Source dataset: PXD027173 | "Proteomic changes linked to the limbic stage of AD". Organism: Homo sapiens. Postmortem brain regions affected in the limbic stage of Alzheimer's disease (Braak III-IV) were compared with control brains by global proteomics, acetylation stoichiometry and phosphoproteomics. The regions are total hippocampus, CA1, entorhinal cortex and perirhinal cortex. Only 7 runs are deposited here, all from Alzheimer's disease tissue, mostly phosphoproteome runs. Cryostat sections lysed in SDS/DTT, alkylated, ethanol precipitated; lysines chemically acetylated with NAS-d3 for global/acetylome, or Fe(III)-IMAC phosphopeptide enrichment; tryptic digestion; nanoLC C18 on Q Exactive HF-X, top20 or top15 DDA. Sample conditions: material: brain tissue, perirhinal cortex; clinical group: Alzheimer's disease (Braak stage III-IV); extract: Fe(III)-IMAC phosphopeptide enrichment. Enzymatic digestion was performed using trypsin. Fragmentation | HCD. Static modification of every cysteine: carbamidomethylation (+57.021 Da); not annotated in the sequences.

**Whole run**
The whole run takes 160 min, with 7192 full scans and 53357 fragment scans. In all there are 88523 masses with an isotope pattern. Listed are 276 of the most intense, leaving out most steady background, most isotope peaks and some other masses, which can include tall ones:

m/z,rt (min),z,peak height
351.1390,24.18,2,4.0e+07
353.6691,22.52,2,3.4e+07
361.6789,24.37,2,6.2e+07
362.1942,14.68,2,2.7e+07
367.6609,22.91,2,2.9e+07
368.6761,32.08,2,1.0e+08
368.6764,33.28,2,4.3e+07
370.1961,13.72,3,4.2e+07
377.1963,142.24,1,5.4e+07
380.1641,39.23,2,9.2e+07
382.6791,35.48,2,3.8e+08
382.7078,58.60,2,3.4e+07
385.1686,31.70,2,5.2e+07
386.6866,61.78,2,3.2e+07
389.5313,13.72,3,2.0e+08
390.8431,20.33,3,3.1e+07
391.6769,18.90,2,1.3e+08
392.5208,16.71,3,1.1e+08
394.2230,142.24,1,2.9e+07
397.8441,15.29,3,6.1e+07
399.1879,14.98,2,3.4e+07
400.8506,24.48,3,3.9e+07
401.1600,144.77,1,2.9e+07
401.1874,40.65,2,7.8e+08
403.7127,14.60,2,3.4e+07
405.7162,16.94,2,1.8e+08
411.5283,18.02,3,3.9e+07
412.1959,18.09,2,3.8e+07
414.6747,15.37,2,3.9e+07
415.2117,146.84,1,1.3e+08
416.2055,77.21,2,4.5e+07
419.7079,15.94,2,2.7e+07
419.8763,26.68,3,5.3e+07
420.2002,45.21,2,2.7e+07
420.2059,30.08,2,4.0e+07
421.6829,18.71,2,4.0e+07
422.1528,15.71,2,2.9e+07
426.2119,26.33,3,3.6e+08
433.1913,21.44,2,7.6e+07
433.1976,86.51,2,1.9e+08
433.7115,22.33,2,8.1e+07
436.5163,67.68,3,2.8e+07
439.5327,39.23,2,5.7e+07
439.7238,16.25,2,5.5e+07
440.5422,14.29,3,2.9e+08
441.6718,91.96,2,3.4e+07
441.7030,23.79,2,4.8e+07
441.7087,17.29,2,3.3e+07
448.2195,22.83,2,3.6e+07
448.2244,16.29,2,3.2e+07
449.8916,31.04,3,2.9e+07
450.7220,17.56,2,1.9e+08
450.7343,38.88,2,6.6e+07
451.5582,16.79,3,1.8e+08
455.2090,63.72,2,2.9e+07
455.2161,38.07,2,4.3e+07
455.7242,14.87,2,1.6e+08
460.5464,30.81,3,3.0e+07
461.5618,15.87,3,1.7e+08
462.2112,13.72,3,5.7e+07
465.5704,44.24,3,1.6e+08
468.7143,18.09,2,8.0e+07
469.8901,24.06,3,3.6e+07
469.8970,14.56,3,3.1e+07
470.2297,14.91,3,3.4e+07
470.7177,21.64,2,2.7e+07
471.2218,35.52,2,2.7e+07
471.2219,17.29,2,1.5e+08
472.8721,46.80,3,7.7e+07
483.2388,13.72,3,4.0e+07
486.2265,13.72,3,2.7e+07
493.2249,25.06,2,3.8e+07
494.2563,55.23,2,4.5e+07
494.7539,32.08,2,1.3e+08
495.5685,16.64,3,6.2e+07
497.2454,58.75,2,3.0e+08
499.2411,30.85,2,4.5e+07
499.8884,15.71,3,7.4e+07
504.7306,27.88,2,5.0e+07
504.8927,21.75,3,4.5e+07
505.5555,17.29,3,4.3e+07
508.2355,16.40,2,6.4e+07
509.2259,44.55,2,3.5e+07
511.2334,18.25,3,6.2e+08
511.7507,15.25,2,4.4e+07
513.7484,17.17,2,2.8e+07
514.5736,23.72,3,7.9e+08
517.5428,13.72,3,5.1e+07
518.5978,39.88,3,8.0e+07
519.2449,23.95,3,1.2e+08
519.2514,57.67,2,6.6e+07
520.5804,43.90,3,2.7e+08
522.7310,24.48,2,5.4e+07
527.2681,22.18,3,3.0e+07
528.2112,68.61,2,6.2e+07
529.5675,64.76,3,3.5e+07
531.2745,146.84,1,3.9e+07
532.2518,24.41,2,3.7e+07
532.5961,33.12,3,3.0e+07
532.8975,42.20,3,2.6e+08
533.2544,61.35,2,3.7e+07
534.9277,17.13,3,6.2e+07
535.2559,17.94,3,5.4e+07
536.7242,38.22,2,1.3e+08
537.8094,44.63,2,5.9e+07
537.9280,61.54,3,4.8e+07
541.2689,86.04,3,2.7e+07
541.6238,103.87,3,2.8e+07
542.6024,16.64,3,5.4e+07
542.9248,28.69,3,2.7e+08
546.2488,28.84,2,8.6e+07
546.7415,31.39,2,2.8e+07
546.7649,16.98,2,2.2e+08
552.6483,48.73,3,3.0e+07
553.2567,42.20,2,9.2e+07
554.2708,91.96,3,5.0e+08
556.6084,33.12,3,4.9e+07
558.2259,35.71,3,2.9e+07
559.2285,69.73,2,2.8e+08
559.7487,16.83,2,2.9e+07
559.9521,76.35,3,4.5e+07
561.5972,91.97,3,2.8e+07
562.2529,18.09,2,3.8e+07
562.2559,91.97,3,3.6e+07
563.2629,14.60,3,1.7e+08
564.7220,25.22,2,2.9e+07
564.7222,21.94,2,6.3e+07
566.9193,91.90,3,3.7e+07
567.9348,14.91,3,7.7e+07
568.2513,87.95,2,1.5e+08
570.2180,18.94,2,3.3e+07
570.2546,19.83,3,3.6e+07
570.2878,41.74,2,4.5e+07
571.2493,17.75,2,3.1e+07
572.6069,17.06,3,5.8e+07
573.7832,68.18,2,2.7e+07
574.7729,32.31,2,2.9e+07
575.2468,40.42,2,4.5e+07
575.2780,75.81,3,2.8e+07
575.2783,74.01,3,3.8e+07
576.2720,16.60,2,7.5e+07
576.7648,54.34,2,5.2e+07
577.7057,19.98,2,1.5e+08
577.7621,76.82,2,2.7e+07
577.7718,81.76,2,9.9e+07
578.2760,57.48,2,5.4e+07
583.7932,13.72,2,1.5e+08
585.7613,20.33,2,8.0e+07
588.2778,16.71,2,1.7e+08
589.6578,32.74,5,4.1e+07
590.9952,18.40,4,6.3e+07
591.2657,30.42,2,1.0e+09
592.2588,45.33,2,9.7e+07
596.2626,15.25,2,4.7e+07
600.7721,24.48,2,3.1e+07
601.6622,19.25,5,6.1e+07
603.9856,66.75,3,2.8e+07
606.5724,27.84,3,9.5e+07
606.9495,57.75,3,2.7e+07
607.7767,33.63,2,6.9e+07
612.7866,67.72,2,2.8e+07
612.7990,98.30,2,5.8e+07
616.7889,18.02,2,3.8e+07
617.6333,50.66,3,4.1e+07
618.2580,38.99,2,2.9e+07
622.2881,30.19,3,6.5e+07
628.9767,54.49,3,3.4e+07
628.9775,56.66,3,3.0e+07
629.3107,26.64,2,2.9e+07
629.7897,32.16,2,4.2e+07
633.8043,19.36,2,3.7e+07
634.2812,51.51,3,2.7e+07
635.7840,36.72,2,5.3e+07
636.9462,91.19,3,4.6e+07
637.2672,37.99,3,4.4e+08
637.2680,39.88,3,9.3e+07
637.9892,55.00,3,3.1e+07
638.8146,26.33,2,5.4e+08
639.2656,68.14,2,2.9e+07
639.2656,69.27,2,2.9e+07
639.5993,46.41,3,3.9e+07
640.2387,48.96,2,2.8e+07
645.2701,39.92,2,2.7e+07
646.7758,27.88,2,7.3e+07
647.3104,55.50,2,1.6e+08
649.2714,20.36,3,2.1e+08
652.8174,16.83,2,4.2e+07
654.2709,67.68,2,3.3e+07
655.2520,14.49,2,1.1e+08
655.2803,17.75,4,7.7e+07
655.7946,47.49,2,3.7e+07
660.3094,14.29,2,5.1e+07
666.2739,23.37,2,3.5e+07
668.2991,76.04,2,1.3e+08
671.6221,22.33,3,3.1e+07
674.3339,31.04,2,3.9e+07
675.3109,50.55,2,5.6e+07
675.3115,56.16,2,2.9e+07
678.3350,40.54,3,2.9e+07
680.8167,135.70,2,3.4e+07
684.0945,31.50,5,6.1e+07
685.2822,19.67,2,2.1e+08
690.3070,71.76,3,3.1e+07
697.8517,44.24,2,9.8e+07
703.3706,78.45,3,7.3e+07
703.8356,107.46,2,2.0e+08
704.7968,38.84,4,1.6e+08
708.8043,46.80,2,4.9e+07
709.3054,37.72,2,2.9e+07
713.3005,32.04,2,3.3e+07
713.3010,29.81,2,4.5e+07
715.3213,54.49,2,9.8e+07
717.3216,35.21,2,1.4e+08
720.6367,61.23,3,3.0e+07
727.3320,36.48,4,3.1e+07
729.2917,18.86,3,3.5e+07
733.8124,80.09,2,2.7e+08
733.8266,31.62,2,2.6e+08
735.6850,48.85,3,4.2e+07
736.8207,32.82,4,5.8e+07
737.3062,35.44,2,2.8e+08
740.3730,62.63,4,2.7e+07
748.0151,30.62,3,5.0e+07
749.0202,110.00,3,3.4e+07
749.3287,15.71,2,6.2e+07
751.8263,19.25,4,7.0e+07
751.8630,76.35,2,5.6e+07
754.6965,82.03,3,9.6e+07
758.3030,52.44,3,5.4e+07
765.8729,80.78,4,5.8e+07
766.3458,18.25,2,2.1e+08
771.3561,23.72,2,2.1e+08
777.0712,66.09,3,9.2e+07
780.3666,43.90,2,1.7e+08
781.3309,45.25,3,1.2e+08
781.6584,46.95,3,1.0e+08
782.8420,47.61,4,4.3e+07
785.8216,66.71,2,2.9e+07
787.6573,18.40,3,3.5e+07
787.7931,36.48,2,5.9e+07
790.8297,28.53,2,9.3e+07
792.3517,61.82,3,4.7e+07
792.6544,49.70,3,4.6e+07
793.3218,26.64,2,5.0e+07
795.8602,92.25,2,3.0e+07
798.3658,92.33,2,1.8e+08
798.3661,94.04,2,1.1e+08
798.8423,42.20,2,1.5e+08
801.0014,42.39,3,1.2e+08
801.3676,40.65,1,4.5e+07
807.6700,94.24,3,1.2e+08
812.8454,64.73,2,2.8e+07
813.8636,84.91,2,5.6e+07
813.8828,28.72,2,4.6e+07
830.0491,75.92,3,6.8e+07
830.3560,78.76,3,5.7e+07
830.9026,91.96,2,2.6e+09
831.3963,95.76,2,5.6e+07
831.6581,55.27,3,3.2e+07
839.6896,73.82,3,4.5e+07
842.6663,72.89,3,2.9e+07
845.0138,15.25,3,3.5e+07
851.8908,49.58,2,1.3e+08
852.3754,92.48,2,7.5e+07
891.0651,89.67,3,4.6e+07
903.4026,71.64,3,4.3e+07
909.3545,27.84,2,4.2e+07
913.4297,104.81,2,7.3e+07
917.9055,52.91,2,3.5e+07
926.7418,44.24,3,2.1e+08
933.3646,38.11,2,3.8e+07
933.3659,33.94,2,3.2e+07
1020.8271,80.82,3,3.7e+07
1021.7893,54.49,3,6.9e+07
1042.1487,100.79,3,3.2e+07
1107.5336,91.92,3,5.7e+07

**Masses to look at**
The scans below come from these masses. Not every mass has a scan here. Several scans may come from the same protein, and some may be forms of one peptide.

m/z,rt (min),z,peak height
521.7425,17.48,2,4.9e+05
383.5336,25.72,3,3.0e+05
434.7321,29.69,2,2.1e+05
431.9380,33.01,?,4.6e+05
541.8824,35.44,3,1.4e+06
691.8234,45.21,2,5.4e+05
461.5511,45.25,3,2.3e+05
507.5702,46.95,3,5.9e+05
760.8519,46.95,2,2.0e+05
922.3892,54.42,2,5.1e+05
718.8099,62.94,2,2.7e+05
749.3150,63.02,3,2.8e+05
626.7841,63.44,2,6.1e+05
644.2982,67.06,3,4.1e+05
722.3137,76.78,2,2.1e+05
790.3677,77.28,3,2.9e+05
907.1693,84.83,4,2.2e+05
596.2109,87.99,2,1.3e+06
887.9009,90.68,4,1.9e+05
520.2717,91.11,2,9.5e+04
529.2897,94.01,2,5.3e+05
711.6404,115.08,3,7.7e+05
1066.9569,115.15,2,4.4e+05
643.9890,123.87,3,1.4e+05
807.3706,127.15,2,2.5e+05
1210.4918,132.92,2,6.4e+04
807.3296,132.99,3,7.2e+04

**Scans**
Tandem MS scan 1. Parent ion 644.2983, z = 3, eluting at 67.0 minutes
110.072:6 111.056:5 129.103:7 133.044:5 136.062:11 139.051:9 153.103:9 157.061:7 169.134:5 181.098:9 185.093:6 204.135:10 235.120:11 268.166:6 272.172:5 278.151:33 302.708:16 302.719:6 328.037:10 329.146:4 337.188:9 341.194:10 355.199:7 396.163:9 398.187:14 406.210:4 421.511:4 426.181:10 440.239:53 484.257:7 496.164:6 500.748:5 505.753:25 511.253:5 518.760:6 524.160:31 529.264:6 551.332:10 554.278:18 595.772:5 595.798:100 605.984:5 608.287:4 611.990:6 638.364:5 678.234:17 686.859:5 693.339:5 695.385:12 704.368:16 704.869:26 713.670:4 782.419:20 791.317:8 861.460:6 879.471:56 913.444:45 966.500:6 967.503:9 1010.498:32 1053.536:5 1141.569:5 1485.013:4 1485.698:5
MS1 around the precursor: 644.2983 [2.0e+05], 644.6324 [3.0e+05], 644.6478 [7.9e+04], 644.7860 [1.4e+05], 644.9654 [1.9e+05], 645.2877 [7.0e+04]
Suggested sequence: CS[Phospho]PVPGLSSSPSGSPLHGK
Match confidence: 99%
Other contenders: none close
From: BCAS3 microtubule associated cell migration factor (BCAS3, Q9H6U6)
Assigned peaks: 110.072 (imm H); 129.103 (y1-H2O); 133.044 (a1); 204.135 (y2); 268.166 (PGL internal); 328.037 (b2); 329.146 (SPSG internal); 341.194 (y3); 355.199 (PGLS internal); 426.181 (b4-H3PO4); 440.239 (y9++); 496.164 (a4); 518.760 (y11-NH3++); 524.160 (b4); 529.264 (PGLSSS internal); 551.332 (y5); 638.364 (y6); 678.234 (b6); 693.339 (b7-H3PO4); 695.385 (y7); 704.368 (y15++); 704.869 (y15++ isotope); 782.419 (y8); 791.317 (b7); 861.460 (y9-H2O); 879.471 (y9); 966.500 (y10); 1053.536 (y11)

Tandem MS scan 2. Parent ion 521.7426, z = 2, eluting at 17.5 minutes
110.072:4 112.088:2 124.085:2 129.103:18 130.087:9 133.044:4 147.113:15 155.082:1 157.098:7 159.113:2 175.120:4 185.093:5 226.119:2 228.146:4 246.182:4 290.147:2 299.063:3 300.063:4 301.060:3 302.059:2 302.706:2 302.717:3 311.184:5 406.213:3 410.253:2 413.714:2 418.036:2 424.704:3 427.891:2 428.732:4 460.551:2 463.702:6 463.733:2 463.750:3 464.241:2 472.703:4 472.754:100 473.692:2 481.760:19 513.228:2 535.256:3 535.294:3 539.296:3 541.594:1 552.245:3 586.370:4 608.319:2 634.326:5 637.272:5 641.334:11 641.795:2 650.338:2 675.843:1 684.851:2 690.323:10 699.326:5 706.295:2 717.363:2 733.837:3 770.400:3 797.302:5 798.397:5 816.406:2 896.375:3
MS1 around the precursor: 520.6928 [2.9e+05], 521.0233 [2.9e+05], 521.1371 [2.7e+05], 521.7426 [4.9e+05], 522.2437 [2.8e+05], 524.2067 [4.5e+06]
Suggested sequence: RAT[Phospho]VECVK
Match confidence: 99%
Other contenders: none close
From: Cold shock domain-containing protein E1 (CSDE1, O75534)
Assigned peaks: 112.088 (imm R-NH3); 129.103 (y1-H2O); 130.087 (y1-NH3); 133.044 (imm C(cam)); 147.113 (y1); 228.146 (b2); 246.182 (y2); 311.184 (b3-H3PO4); 406.213 (y3); 410.253 (b4-H3PO4); 472.754 (parent-H3PO4++); 513.228 (parent-NH3++); 535.256 (y4); 539.296 (b5-H3PO4); 634.326 (y5); 637.272 (b5); 699.326 (b6-H3PO4); 717.363 (y6-H3PO4); 797.302 (b6); 798.397 (b7-H3PO4); 896.375 (b7)

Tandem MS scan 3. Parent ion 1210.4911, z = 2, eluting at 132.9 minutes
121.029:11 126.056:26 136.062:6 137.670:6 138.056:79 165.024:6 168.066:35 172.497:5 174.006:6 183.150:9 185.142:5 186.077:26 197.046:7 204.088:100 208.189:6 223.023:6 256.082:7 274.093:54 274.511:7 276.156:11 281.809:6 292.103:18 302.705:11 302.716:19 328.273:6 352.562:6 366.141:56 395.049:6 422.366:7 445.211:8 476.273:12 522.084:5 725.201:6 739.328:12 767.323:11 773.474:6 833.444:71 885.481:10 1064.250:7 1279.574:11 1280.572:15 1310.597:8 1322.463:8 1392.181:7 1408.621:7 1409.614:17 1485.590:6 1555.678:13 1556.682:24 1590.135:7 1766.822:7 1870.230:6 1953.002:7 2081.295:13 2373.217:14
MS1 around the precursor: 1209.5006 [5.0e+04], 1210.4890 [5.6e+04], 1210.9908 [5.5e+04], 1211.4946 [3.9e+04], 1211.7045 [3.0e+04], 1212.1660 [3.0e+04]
Suggested sequence: [Acetyl]-ASGDDS[Phospho]PIFEDDESPPYSLEK
Match confidence: 85%
Other contenders: none close
From: Isoform 3 of Fas apoptotic inhibitory molecule 1 (FAIM, Q9NVQ4-3)
Assigned peaks: 276.156 (y2); 476.273 (y4); 767.323 (b8-H3PO4); 833.444 (y7); 1279.574 (y11); 1280.572 (y11 isotope); 1408.621 (y12); 1555.678 (y13); 1556.682 (y13 isotope)

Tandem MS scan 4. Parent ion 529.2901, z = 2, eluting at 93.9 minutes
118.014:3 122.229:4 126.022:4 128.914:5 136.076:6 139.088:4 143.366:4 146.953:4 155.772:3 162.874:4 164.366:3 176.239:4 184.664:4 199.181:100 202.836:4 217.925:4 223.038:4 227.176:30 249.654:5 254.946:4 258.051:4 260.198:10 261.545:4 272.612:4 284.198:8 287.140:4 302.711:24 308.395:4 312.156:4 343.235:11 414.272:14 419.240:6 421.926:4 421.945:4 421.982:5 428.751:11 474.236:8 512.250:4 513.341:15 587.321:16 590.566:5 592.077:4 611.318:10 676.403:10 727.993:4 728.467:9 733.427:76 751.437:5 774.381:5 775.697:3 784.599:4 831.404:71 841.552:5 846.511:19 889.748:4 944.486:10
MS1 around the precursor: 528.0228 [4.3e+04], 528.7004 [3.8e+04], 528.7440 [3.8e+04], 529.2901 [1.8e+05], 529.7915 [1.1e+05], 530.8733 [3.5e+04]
Suggested sequence: LLGYVAT[Phospho]LK
Match confidence: 99%
Other contenders: none close
From: Cold shock domain-containing protein E1 (CSDE1, O75534)
Assigned peaks: 136.076 (imm Y); 199.181 (a2); 227.176 (b2); 260.198 (y2); 284.198 (b3); 343.235 (y3-H3PO4); 414.272 (y4-H3PO4); 512.250 (y4); 513.341 (y5-H3PO4); 611.318 (y5); 676.403 (y6-H3PO4); 733.427 (y7-H3PO4); 774.381 (y6); 831.404 (y7); 846.511 (y8-H3PO4); 944.486 (y8)

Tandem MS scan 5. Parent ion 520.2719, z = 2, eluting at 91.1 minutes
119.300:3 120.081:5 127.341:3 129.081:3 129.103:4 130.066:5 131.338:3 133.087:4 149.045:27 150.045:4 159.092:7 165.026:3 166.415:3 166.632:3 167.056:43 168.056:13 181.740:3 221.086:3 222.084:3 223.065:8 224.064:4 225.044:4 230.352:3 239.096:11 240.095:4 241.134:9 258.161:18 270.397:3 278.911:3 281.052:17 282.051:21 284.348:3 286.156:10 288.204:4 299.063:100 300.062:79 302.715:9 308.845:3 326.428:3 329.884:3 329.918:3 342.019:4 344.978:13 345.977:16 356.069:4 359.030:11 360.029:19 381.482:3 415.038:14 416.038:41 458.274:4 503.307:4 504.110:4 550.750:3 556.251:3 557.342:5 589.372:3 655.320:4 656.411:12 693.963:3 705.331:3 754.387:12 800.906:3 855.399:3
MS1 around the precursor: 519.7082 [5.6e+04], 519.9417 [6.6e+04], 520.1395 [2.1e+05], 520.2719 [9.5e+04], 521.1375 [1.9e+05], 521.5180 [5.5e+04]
Suggested sequence: WVVVS[Phospho]TLR
Match confidence: 80%
Other contenders: WVVVST[Phospho]LR - 10%
These differ only in where the modification sits.
From: BCAS3 microtubule associated cell migration factor (BCAS3, Q9H6U6)
Assigned peaks, taking the likeliest candidate: 159.092 (imm W); 258.161 (a2); 286.156 (b2); 288.204 (y2); 458.274 (y4-H3PO4); 556.251 (y4); 557.342 (y5-H3PO4); 655.320 (y5); 656.411 (y6-H3PO4); 754.387 (y6)

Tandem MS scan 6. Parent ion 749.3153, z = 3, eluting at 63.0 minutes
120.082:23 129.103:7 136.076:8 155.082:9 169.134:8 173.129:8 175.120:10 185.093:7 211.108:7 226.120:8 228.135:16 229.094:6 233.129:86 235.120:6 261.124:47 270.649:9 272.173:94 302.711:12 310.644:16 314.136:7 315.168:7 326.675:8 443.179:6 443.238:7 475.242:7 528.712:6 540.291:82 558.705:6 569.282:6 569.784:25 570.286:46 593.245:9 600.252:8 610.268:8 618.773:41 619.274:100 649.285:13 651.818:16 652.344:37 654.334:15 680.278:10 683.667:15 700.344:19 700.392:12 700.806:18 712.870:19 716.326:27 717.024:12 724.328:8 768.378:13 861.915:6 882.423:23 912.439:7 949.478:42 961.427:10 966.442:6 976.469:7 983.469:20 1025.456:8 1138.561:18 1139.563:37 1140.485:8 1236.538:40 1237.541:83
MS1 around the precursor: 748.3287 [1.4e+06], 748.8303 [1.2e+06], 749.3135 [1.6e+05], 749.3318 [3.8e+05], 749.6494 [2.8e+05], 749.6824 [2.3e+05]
Suggested sequence: LNSQDS[Phospho]YNNFTNNNPGNPR
Match confidence: 50%
Other contenders: LNSQDSY[Phospho]NNFTNNNPGNPR - 40%; LNS[Phospho]QDSYNNFTNNNPGNPR - 5%
These differ only in where the modification sits.
From: BCAS3 microtubule associated cell migration factor (BCAS3, Q9H6U6)
Assigned peaks, taking the likeliest candidate: 120.082 (imm F); 136.076 (imm Y); 175.120 (y1); 211.108 (b2-NH3); 228.135 (b2); 270.649 (y5++); 272.173 (y2); 315.168 (b3); 443.238 (y4); 540.291 (y5); 654.334 (y6); 768.378 (y7); 882.423 (y8); 966.442 (y9-NH3); 983.469 (y9)

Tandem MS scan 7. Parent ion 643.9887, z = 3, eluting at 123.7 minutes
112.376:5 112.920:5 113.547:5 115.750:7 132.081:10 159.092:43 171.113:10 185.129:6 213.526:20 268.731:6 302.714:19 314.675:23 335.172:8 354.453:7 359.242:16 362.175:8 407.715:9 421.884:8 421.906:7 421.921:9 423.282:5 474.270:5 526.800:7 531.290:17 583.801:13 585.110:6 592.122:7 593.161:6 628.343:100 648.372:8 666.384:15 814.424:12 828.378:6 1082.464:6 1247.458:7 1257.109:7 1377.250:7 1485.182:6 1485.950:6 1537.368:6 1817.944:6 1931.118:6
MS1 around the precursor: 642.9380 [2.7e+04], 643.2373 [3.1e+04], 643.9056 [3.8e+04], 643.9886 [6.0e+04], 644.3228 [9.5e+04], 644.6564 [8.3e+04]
Suggested sequence: LAIS[Phospho]PTTPGPTWPGDALR
Match confidence: 60%
Other contenders: LAISPTT[Phospho]PGPTWPGDALR - 20%; LAISPT[Phospho]TPGPTWPGDALR - 10%
These differ only in where the modification sits.
From: Neurochondrin (NCDN, Q9UBB6)
Assigned peaks, taking the likeliest candidate: 159.092 (imm W); 185.129 (b2); 314.675 (y6++); 359.242 (y3); 407.715 (y7++); 474.270 (y4); 531.290 (y5); 583.801 (y11++); 628.343 (y6); 666.384 (b7-H3PO4); 814.424 (y7)

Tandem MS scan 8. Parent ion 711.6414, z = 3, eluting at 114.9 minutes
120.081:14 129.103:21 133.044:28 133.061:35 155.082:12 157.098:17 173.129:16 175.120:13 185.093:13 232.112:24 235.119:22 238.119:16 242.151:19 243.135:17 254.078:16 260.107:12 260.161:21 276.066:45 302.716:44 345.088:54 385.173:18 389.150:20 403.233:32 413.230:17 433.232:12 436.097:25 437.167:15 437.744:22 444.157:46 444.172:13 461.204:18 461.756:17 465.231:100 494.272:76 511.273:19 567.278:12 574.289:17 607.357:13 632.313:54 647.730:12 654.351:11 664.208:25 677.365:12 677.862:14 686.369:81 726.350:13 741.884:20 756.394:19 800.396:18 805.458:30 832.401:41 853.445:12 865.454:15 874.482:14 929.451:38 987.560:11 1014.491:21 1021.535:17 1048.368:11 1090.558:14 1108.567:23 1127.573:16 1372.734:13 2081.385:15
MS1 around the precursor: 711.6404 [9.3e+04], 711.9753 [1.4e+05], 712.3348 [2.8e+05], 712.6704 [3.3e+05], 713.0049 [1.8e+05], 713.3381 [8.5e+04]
Suggested sequence: DCCVEPGTELS[Phospho]PTLPHQL
Match confidence: 99%
Other contenders: none close
From: Calcium/calmodulin-dependent protein kinase type 1 (CAMK1, Q14012)
Assigned peaks: 133.044 (imm C(cam)); 242.151 (y2-H2O); 243.135 (y2-NH3); 260.161 (y2); 276.066 (b2); 385.173 (EPGT internal); 389.150 (CVE internal); 403.233 (y7++); 436.097 (b3); 437.744 (y8-H3PO4++); 494.272 (y4); 607.357 (y5); 664.208 (b5); 686.369 (y13-H3PO4++); 726.350 (y13-H2O++); 805.458 (y7); 874.482 (y8-H3PO4); 987.560 (y9-H3PO4); 1048.368 (b9)

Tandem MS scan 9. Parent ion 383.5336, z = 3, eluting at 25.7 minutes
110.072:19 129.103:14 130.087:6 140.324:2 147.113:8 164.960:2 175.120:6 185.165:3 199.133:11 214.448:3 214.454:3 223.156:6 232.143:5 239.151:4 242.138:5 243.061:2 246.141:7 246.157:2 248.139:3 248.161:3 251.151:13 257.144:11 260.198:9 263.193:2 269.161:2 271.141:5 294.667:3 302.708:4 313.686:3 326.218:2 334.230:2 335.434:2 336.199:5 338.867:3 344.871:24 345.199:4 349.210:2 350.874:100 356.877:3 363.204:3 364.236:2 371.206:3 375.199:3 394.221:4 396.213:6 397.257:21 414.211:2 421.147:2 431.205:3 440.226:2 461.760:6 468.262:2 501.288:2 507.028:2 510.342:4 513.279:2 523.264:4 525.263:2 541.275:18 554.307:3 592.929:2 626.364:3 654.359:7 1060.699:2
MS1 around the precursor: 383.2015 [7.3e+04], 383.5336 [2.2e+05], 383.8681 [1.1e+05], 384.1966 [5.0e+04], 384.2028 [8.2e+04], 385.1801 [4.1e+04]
Suggested sequence: VRDS[Phospho]TLHLK
Match confidence: 80%
Other contenders: VRDST[Phospho]LHLK - 15%
These differ only in where the modification sits.
From: Inositol 1,4,5-trisphosphate-gated calcium channel ITPR2 (ITPR2, Q14571)
Assigned peaks, taking the likeliest candidate: 110.072 (imm H); 129.103 (y1-H2O); 130.087 (y1-NH3); 147.113 (y1); 199.133 (y3++); 223.156 (LH-CO internal); 239.151 (b2-NH3); 251.151 (LH internal); 260.198 (y2); 271.141 (b5-H3PO4++); 350.874 (parent-H3PO4+++); 364.236 (LHL internal); 371.206 (b3); 396.213 (b7-H3PO4++); 397.257 (y3); 440.226 (b4-H3PO4); 510.342 (y4); 525.263 (y8++); 541.275 (b5-H3PO4); 654.359 (b6-H3PO4)

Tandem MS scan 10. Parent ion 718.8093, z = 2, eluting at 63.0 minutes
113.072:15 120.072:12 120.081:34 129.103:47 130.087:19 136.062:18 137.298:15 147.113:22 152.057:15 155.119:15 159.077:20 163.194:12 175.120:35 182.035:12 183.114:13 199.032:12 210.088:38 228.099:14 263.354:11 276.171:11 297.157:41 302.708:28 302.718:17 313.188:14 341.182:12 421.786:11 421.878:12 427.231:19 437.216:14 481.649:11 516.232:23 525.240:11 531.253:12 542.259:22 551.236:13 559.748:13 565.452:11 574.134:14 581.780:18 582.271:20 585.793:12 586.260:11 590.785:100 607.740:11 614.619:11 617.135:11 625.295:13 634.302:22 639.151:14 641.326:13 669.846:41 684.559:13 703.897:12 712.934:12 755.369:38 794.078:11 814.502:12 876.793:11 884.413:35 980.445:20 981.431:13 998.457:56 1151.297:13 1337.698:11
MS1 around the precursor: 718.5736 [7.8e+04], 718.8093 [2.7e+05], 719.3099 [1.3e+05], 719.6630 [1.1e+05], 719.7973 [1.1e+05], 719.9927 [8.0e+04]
Suggested sequence: ASS[Phospho]LNENVDHSAL
Match confidence: 95%
Other contenders: none close
From: Neurabin-2 (PPP1R9B, Q96SB3)
Assigned peaks: 159.077 (b2); 228.099 (b3-H3PO4); 341.182 (b4-H3PO4); 427.231 (y4); 525.240 (b10-H3PO4++); 542.259 (y5); 590.785 (y11-H3PO4++); 634.302 (y12-H3PO4++); 641.326 (y6); 755.369 (y7); 884.413 (y8); 980.445 (y9-H2O); 981.431 (y9-NH3); 998.457 (y9)

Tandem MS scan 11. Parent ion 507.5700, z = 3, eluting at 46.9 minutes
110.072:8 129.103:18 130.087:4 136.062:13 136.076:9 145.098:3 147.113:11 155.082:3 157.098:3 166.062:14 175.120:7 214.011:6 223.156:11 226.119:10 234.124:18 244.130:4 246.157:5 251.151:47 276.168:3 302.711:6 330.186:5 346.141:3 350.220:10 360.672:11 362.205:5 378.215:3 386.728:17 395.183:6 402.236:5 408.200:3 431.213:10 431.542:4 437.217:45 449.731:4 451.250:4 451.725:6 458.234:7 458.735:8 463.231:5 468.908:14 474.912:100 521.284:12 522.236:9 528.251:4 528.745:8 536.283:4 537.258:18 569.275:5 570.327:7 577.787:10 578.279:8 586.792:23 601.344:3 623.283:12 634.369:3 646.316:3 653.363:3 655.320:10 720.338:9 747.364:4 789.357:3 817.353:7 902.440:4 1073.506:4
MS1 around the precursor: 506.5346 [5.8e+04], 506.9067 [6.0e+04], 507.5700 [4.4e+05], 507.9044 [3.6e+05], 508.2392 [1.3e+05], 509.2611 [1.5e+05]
Suggested sequence: LHVGNIS[Phospho]PTCTNK
Match confidence: 99%
Other contenders: none close
From: RNA-binding protein 4 (RBM4, Q9BWF3)
Assigned peaks: 110.072 (imm H); 129.103 (y1-H2O); 130.087 (y1-NH3); 147.113 (y1); 157.098 (VG internal); 223.156 (a2); 244.130 (y2-NH3); 251.151 (b2); 350.220 (b3); 360.672 (y6++); 362.205 (y3); 395.183 (y7-H3PO4++); 408.200 (HVGN internal); 451.250 (b9-H3PO4++); 451.725 (y8-H3PO4++); 474.912 (parent-H3PO4+++); 521.284 (b5); 522.236 (y4); 537.258 (y10-H3PO4++); 586.792 (y11-H3PO4++); 623.283 (y5); 634.369 (b6); 655.320 (y12-H3PO4++); 720.338 (y6); 789.357 (y7-H3PO4); 902.440 (y8-H3PO4); 1073.506 (y10-H3PO4)

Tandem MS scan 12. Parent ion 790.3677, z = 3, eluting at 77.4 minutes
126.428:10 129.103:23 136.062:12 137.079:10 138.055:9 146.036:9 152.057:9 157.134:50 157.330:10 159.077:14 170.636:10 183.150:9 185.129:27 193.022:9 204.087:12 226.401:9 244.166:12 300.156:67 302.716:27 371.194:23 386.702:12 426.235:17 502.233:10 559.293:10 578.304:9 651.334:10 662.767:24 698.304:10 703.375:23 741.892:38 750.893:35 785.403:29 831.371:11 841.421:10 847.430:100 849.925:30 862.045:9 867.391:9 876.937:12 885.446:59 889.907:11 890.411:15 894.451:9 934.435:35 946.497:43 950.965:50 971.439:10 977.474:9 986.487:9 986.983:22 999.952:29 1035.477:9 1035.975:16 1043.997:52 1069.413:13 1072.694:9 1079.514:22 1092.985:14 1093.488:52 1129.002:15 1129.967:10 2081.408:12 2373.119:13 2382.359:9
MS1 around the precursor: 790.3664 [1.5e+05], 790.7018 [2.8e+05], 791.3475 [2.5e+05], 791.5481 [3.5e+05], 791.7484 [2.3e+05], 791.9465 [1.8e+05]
Suggested sequence: LADAMAES[Phospho]PSRDVVGSGTELQR
Match confidence: 95%
Other contenders: none close
From: BCAS3 microtubule associated cell migration factor (BCAS3, Q9H6U6)
Assigned peaks: 157.134 (a2); 159.077 (GT internal); 185.129 (b2); 300.156 (b3); 371.194 (b4); 386.702 (y7-H2O++); 502.233 (b5); 662.767 (b12++); 703.375 (y6); 741.892 (y14-H2O++); 750.893 (y14++); 785.403 (y15-H3PO4++); 847.430 (y8); 849.925 (y16-H3PO4++); 885.446 (y17-H3PO4++); 889.907 (y16-H2O++); 890.411 (y16-H2O++ isotope); 934.435 (y17++); 946.497 (y9); 950.965 (y18-H3PO4++); 986.487 (y19-H3PO4++); 999.952 (y18++); 1035.477 (y19++); 1035.975 (y19++ isotope); 1043.997 (y20-H3PO4++); 1079.514 (y21-H3PO4++); 1092.985 (y20++)

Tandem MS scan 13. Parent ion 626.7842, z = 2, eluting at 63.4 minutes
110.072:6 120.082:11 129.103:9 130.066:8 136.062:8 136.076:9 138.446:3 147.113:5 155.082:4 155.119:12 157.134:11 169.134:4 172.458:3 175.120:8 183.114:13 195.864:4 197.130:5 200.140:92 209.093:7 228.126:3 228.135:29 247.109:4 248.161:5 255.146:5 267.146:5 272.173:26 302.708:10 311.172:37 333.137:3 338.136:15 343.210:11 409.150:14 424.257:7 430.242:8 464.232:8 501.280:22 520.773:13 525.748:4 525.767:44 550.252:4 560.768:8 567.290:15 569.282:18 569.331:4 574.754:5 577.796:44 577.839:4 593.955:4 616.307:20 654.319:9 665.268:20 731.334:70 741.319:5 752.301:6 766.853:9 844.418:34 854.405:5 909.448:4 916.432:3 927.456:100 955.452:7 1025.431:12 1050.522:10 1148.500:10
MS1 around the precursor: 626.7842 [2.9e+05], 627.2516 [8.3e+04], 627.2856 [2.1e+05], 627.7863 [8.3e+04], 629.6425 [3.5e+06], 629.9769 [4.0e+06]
Suggested sequence: NIT[Phospho]LDDASAPR
Match confidence: 99%
Other contenders: none close
From: Cold shock domain-containing protein E1 (CSDE1, O75534)
Assigned peaks: 175.120 (y1); 200.140 (a2); 228.135 (b2); 255.146 (y2-NH3); 272.173 (y2); 311.172 (b3-H3PO4); 343.210 (y3); 409.150 (b3); 424.257 (b4-H3PO4); 430.242 (y4); 464.232 (y9-H3PO4++); 501.280 (y5); 520.773 (y10-H3PO4++); 577.796 (parent-H3PO4++); 616.307 (y6); 731.334 (y7); 844.418 (y8); 927.456 (y9-H3PO4); 1025.431 (y9)

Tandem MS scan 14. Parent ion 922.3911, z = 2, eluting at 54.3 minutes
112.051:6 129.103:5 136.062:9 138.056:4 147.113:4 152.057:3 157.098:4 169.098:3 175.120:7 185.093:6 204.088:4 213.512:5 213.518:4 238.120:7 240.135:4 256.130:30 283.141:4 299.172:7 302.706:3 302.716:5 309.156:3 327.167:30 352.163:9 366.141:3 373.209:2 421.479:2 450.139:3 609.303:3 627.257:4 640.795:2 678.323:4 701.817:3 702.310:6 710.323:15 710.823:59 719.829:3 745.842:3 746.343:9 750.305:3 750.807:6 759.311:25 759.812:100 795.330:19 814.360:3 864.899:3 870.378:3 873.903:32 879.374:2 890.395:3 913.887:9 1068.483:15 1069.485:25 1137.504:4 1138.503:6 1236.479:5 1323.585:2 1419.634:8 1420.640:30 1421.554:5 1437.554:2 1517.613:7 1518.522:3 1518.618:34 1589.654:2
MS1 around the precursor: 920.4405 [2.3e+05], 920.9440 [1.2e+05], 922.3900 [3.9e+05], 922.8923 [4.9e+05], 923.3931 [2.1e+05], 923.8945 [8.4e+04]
Suggested sequence: SPAAPGQS[Phospho]PTGSVCYER
Match confidence: 99%
Other contenders: none close
From: Cold shock domain-containing protein E1 (CSDE1, O75534)
Assigned peaks: 157.098 (a2); 175.120 (y1); 185.093 (b2); 238.120 (b3-H2O); 240.135 (PAA internal); 256.130 (b3); 283.141 (PGQ internal); 299.172 (a4); 309.156 (b4-H2O); 327.167 (b4); 450.139 (PGQS[Phospho] internal); 609.303 (b7); 627.257 (y4); 678.323 (b8-H3PO4); 710.323 (y13-H3PO4++); 745.842 (y14-H3PO4++); 750.305 (y13-H2O++); 759.311 (y13++); 870.378 (y7); 1068.483 (y9); 1137.504 (y10-H3PO4); 1419.634 (y13-H3PO4); 1517.613 (y13)

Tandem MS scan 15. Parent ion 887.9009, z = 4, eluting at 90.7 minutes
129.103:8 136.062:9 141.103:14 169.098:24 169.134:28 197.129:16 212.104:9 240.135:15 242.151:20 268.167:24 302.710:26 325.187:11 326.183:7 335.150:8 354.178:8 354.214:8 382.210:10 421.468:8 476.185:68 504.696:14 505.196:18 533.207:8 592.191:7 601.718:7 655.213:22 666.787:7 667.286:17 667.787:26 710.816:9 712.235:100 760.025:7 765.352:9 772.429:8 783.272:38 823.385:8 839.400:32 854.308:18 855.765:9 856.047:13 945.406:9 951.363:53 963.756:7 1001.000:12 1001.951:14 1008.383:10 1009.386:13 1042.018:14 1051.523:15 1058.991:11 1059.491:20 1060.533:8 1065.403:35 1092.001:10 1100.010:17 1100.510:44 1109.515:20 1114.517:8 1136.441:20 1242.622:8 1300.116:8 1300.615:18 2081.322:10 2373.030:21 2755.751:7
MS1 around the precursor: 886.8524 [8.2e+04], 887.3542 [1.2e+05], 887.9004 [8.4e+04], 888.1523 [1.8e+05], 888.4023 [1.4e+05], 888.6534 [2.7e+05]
Suggested sequence: LQLGTS[Phospho]QEGQGQTASHGELLTPVAGGPAAGCCCR
Match confidence: 35%
Other contenders: LQLGT[Phospho]SQEGQGQTASHGELLTPVAGGPAAGCCCR - 20%; LQLGTSQEGQGQTAS[Phospho]HGELLTPVAGGPAAGCCCR - 20%; LQLGTSQEGQGQT[Phospho]ASHGELLTPVAGGPAAGCCCR - 10%
These differ only in where the modification sits.
From: Calcium/calmodulin-dependent protein kinase type 1 (CAMK1, Q14012)
Assigned peaks, taking the likeliest candidate: 141.103 (PA-CO internal); 169.098 (PA internal); 169.134 (PV-CO internal); 197.129 (PV internal); 212.104 (GGP internal); 240.135 (PAA internal); 242.151 (b2); 268.167 (PVA internal); 325.187 (PVAG internal); 335.150 (y2); 382.210 (PVAGG internal); 476.185 (y8++); 504.696 (y9++); 533.207 (y10++); 655.213 (y4); 666.787 (y13++); 712.235 (y5); 783.272 (y6); 854.308 (y7); 945.406 (b18++); 951.363 (y8); 1001.951 (b19++); 1008.383 (y9); 1065.403 (y10); 1100.010 (b21-H2O++); 1100.510 (b21-NH3++); 1136.441 (y11)

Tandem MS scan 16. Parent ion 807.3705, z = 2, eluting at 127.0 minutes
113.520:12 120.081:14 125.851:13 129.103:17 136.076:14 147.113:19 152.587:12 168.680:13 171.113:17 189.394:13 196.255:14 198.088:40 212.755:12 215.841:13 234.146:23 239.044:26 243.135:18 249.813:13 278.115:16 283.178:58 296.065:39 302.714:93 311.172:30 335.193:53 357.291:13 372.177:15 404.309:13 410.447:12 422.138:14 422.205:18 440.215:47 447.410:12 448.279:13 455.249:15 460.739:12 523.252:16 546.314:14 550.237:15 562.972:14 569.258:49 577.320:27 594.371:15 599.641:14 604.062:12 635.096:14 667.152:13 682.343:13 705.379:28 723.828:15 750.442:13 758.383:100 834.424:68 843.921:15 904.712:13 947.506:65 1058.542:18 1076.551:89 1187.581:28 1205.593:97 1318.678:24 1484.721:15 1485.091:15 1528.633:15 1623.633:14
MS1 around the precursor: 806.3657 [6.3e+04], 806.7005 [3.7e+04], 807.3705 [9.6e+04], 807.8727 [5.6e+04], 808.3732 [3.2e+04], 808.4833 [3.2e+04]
Suggested sequence: S[Phospho]AGLEEIEQELTSK
Match confidence: 99%
Other contenders: none close
From: BCAS3 microtubule associated cell migration factor (BCAS3, Q9H6U6)
Assigned peaks: 129.103 (y1-H2O); 147.113 (y1); 171.113 (GL internal); 198.088 (b3-H3PO4); 234.146 (y2); 239.044 (b2); 243.135 (LE internal); 296.065 (b3); 311.172 (b4-H3PO4); 335.193 (y3); 372.177 (LEE internal); 440.215 (b5-H3PO4); 448.279 (y4); 569.258 (b6-H3PO4); 577.320 (y5); 682.343 (b7-H3PO4); 705.379 (y6); 758.383 (parent-H3PO4++); 834.424 (y7); 947.506 (y8); 1058.542 (y9-H2O); 1076.551 (y9); 1187.581 (y10-H2O); 1205.593 (y10); 1318.678 (y11)

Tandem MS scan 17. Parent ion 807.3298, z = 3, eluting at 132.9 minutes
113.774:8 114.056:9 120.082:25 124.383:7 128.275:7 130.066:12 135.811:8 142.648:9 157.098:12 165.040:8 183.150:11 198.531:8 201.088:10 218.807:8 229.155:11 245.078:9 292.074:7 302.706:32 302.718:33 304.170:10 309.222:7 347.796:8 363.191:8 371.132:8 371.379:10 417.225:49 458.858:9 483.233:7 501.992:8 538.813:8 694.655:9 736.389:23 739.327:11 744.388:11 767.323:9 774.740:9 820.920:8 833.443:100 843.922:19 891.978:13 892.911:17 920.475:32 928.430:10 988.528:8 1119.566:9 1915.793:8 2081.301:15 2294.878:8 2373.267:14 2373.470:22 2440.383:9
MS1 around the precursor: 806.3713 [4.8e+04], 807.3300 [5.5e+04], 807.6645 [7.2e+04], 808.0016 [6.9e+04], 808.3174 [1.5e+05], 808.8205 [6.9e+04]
Suggested sequence: [Acetyl]-ASGDDS[Phospho]PIFEDDESPPYSLEK
Match confidence: 90%
Other contenders: none close
From: Isoform 3 of Fas apoptotic inhibitory molecule 1 (FAIM, Q9NVQ4-3)
Assigned peaks: 114.056 (b1); 120.082 (imm F); 201.088 (b2); 417.225 (y7++); 736.389 (y6); 767.323 (b8-H3PO4); 833.443 (y7); 920.475 (y8); 1915.793 (y16-NH3)

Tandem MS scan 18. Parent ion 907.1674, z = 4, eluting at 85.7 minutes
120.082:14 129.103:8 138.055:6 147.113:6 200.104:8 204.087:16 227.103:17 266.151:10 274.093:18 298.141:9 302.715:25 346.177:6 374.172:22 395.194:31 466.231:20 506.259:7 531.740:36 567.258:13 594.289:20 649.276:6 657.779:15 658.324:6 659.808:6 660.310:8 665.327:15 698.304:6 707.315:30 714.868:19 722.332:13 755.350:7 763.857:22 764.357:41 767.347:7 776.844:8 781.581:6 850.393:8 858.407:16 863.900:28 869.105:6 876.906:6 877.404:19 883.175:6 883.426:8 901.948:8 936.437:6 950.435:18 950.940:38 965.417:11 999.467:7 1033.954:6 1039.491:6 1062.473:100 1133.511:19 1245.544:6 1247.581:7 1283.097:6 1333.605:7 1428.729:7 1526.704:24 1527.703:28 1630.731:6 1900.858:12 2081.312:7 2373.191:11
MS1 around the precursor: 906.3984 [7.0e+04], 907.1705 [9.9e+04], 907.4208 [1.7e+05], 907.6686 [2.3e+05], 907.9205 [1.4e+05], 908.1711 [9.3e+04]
Suggested sequence: SLHTAS[Phospho]PSHSTQVLPEFPPAEAQAPDQTDSSGQK
Match confidence: 55%
Other contenders: S[Phospho]LHTASPSHSTQVLPEFPPAEAQAPDQTDSSGQK - 15%; SLHT[Phospho]ASPSHSTQVLPEFPPAEAQAPDQTDSSGQK - 10%
These differ only in where the modification sits.
From: Membrane-associated guanylate kinase, WW and PDZ domain-containing protein 1 (MAGI1, Q96QZ7), if the peptide is right
Assigned peaks, taking the likeliest candidate: 120.082 (imm F); 129.103 (y1-H2O); 147.113 (y1); 200.104 (AQ internal); 227.103 (PE internal); 266.151 (PPA internal); 298.141 (PAE internal); 374.172 (PEF internal); 395.194 (PPAE internal); 466.231 (PPAEA internal); 506.259 (y5); 531.740 (y10++); 567.258 (y11++); 594.289 (PPAEAQ internal); 657.779 (b12++); 658.324 (b13-H3PO4++); 698.304 (b13-H2O++); 707.315 (b13++); 714.868 (b14-H3PO4++); 722.332 (y7); 755.350 (b14-NH3++); 763.857 (b14++); 764.357 (b14++ isotope); 850.393 (y8); 863.900 (y17++); 876.906 (b16++); 950.435 (b17++); 950.940 (b17++ isotope); 965.417 (y9); 1062.473 (y10); 1133.511 (y11); 1428.729 (b14-H3PO4); 1526.704 (b14); 1527.703 (b14 isotope)

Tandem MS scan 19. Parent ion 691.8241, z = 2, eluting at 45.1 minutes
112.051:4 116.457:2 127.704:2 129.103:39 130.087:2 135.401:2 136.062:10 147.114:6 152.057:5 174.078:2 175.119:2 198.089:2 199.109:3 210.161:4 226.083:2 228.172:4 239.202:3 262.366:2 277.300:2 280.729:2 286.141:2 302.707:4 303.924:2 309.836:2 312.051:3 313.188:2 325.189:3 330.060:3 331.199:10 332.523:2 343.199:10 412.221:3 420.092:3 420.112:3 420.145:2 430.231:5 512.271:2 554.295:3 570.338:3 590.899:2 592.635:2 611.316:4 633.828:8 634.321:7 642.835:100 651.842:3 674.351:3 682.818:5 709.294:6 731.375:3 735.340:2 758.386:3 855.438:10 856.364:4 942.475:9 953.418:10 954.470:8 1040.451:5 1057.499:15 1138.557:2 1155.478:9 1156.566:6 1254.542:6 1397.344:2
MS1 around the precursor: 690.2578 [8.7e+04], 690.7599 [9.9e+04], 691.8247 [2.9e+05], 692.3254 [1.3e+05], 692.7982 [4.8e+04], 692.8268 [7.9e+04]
Suggested sequence: KVDSPFGPGS[Phospho]PSK
Match confidence: 99%
Other contenders: none close
From: 5'-AMP-activated protein kinase subunit gamma-2 (PRKAG2, Q9UGJ0)
Assigned peaks: 129.103 (y1-H2O); 130.087 (y1-NH3); 147.114 (y1); 210.161 (b2-H2O); 228.172 (b2); 313.188 (y3-H2O); 325.189 (b3-H2O); 331.199 (y3); 343.199 (b3); 412.221 (b4-H2O); 430.231 (b4); 554.295 (y6-H3PO4); 611.316 (y7-H3PO4); 642.835 (parent-H3PO4++); 674.351 (b6); 682.818 (parent-H2O++); 709.294 (y7); 731.375 (b7); 758.386 (y8-H3PO4); 855.438 (y9-H3PO4); 856.364 (y8); 942.475 (y10-H3PO4); 953.418 (y9); 954.470 (b10-H3PO4); 1040.451 (y10); 1057.499 (y11-H3PO4); 1138.557 (b12-H3PO4); 1155.478 (y11); 1156.566 (y12-H3PO4); 1254.542 (y12)

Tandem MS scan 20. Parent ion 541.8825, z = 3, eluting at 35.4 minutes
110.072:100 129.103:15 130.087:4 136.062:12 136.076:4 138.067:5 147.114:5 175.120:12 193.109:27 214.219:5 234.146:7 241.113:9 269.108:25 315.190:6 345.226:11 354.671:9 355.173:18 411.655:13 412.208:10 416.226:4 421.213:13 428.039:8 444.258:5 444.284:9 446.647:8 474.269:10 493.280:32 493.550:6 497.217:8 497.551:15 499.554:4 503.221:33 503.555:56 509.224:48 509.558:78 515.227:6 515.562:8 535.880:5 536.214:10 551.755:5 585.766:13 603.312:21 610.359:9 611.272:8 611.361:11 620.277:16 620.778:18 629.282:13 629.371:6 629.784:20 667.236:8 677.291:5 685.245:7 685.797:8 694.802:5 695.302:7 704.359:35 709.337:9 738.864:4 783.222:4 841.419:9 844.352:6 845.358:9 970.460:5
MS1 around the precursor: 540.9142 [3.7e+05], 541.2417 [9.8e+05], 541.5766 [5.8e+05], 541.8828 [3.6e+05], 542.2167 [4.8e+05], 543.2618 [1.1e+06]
Suggested sequence: HMSS[Phospho]MEHTEEGLR
Match confidence: 80%
Other contenders: HMS[Phospho]SMEHTEEGLR - 20%
These differ only in where the modification sits.
From: BCAS3 microtubule associated cell migration factor (BCAS3, Q9H6U6)
Assigned peaks, taking the likeliest candidate: 110.072 (imm H); 175.120 (y1); 241.113 (a2); 269.108 (b2); 345.226 (y3); 411.655 (b7-H3PO4++); 412.208 (y7-H2O++); 421.213 (y7++); 474.269 (y4); 509.224 (parent-H3PO4+++); 509.558 (parent-H3PO4+++ isotope); 535.880 (parent-H2O+++); 585.766 (y10-H3PO4++); 603.312 (y5); 629.282 (y11-H3PO4++); 629.784 (y11-H3PO4++ isotope); 685.245 (b6-H3PO4); 694.802 (y12-H3PO4++); 695.302 (y12-H3PO4++ isotope); 704.359 (y6); 783.222 (b6); 841.419 (y7); 970.460 (y8)

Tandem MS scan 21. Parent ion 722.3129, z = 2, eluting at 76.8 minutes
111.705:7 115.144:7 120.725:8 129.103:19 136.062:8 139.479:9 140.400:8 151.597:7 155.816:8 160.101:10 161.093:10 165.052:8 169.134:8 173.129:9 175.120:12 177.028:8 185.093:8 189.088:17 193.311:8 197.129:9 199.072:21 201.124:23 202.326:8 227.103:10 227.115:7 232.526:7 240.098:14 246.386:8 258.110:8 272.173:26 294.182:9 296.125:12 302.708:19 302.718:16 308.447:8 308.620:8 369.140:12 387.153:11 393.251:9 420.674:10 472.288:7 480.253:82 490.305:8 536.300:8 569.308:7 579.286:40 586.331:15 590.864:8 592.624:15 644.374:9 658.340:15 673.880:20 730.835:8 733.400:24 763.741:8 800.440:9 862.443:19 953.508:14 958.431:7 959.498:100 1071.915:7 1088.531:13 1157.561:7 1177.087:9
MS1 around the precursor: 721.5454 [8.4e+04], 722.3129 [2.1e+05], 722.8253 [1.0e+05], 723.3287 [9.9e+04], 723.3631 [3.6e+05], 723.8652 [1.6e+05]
Suggested sequence: TSS[Phospho]EPEFNSLPR
Match confidence: 98%
Other contenders: none close
From: PML-RARA-regulated adapter molecule 1 (PRAM1, Q96QH2)
Assigned peaks: 161.093 (a2); 173.129 (SL-CO internal); 175.120 (y1); 189.088 (b2); 201.124 (SL internal); 227.103 (EP internal); 258.110 (b3-H3PO4); 272.173 (y2); 387.153 (b4-H3PO4); 472.288 (y4); 480.253 (y8++); 569.308 (y5-NH3); 579.286 (y10-H3PO4++); 586.331 (y5); 733.400 (y6); 862.443 (y7); 959.498 (y8); 1088.531 (y9); 1157.561 (y10-H3PO4)

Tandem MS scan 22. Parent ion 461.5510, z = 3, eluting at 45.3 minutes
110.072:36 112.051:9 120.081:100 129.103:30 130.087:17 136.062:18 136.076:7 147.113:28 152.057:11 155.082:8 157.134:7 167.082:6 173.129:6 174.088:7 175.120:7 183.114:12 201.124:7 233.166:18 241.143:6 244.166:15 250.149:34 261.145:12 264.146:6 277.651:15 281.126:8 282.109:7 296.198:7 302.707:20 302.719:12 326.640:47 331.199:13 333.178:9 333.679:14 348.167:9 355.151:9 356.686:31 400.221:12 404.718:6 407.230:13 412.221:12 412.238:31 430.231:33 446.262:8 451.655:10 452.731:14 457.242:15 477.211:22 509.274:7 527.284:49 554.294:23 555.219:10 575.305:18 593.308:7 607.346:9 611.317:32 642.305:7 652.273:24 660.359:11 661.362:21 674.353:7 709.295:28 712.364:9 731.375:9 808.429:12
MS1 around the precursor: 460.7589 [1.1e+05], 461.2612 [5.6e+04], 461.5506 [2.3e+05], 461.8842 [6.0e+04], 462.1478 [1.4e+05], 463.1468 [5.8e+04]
The same neutral mass as scan 19, in a different charge state and at about the same time. Recurring here: that scan's b4, b6, b7, y1, y3 and y7.
Suggested sequence: KVDSPFGPGS[Phospho]PSK
Match confidence: 95%
Other contenders: none close
From: 5'-AMP-activated protein kinase subunit gamma-2 (PRKAG2, Q9UGJ0)
Assigned peaks: 120.081 (imm F); 129.103 (y1-H2O); 130.087 (y1-NH3); 147.113 (y1); 155.082 (GP internal); 264.146 (b5++); 277.651 (y6-H3PO4++); 326.640 (y6++); 331.199 (y3); 355.151 (y7++); 400.221 (y4-H3PO4); 412.221 (b4-H2O); 430.231 (b4); 457.242 (y5-H3PO4); 477.211 (y9++); 509.274 (b5-H2O); 527.284 (b5); 554.294 (y6-H3PO4); 555.219 (y5); 611.317 (y7-H3PO4); 652.273 (y6); 674.353 (b6); 709.295 (y7); 731.375 (b7)

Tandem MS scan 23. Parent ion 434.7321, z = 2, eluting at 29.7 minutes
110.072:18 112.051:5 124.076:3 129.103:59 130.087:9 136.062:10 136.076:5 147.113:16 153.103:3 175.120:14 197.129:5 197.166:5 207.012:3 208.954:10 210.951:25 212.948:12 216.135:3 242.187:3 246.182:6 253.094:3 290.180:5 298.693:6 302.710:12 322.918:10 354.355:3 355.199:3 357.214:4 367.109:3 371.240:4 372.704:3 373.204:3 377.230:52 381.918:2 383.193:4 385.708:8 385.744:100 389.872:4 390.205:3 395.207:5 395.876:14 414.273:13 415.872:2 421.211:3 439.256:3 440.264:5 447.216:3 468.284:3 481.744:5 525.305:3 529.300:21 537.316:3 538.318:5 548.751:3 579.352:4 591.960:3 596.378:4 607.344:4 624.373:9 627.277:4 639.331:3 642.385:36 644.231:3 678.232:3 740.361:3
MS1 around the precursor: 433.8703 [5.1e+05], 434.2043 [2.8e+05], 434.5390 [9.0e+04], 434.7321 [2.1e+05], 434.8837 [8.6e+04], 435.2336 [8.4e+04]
Suggested sequence: KLDVS[Phospho]VK
Match confidence: 99%
Other contenders: none close
From: Extended synaptotagmin-1 (ESYT1, Q9BSJ8)
Assigned peaks: 129.103 (y1-H2O); 130.087 (y1-NH3); 147.113 (y1); 242.187 (b2); 246.182 (y2); 357.214 (b3); 385.744 (parent-H3PO4++); 414.273 (y4-H3PO4); 439.256 (b4-NH3); 525.305 (b5-H3PO4); 529.300 (y5-H3PO4); 624.373 (b6-H3PO4); 627.277 (y5); 642.385 (y6-H3PO4); 740.361 (y6)

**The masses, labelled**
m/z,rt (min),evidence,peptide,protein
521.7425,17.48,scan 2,RAT[Phospho]VECVK,CSDE1
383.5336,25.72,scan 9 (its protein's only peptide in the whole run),VRDS[Phospho]TLHLK (site uncertain),ITPR2 (rests on one peptide)
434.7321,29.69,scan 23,KLDVS[Phospho]VK,ESYT1
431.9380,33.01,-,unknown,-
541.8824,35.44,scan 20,HMSS[Phospho]MEHTEEGLR (site uncertain),BCAS3
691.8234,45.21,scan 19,KVDSPFGPGS[Phospho]PSK,PRKAG2
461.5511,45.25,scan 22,KVDSPFGPGS[Phospho]PSK,PRKAG2
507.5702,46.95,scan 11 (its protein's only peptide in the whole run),LHVGNIS[Phospho]PTCTNK,RBM4 (rests on one peptide)
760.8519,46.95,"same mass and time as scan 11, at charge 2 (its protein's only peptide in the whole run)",LHVGNIS[Phospho]PTCTNK,RBM4 (rests on one peptide)
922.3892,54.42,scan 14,SPAAPGQS[Phospho]PTGSVCYER,CSDE1
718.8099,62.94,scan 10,ASS[Phospho]LNENVDHSAL,PPP1R9B
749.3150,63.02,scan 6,LNSQDS[Phospho]YNNFTNNNPGNPR (site uncertain),BCAS3
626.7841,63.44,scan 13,NIT[Phospho]LDDASAPR,CSDE1
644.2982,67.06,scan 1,CS[Phospho]PVPGLSSSPSGSPLHGK,BCAS3
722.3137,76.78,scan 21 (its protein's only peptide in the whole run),TSS[Phospho]EPEFNSLPR,PRAM1 (rests on one peptide)
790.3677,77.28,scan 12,LADAMAES[Phospho]PSRDVVGSGTELQR,BCAS3
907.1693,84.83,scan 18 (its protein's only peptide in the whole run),SLHTAS[Phospho]PSHSTQVLPEFPPAEAQAPDQTDSSGQK (uncertain),"MAGI1, if the peptide is right (rests on one peptide)"
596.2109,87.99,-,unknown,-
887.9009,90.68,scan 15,LQLGTS[Phospho]QEGQGQTASHGELLTPVAGGPAAGCCCR (site uncertain),CAMK1
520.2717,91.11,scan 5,WVVVS[Phospho]TLR (site uncertain),BCAS3
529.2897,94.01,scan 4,LLGYVAT[Phospho]LK,CSDE1
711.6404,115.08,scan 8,DCCVEPGTELS[Phospho]PTLPHQL,CAMK1
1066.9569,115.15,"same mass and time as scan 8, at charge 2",DCCVEPGTELS[Phospho]PTLPHQL,CAMK1
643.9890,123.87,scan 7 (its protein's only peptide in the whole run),LAIS[Phospho]PTTPGPTWPGDALR (site uncertain),NCDN (rests on one peptide)
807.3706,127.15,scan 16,S[Phospho]AGLEEIEQELTSK,BCAS3
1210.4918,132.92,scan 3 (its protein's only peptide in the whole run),[Acetyl]-ASGDDS[Phospho]PIFEDDESPPYSLEK,FAIM (rests on one peptide)
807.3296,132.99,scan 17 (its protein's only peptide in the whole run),[Acetyl]-ASGDDS[Phospho]PIFEDDESPPYSLEK,FAIM (rests on one peptide)

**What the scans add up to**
- Scans 1, 5, 6, 12, 16 and 20: 6 peptides of BCAS3 microtubule associated cell migration factor (BCAS3, Q9H6U6). These scans cover residues 419-426, 461-474, 479-516, 847-859 and 862-883 of its 928 residues.
- Scans 2, 4, 13 and 14: 4 peptides of Cold shock domain-containing protein E1 (CSDE1, O75534). These scans cover residues 116-132, 519-527, 675-682 and 759-769 of its 798 residues.
- Scans 8 and 15: 2 peptides of Calcium/calmodulin-dependent protein kinase type 1 (CAMK1, Q14012). These scans cover residues 319-370 of its 370 residues.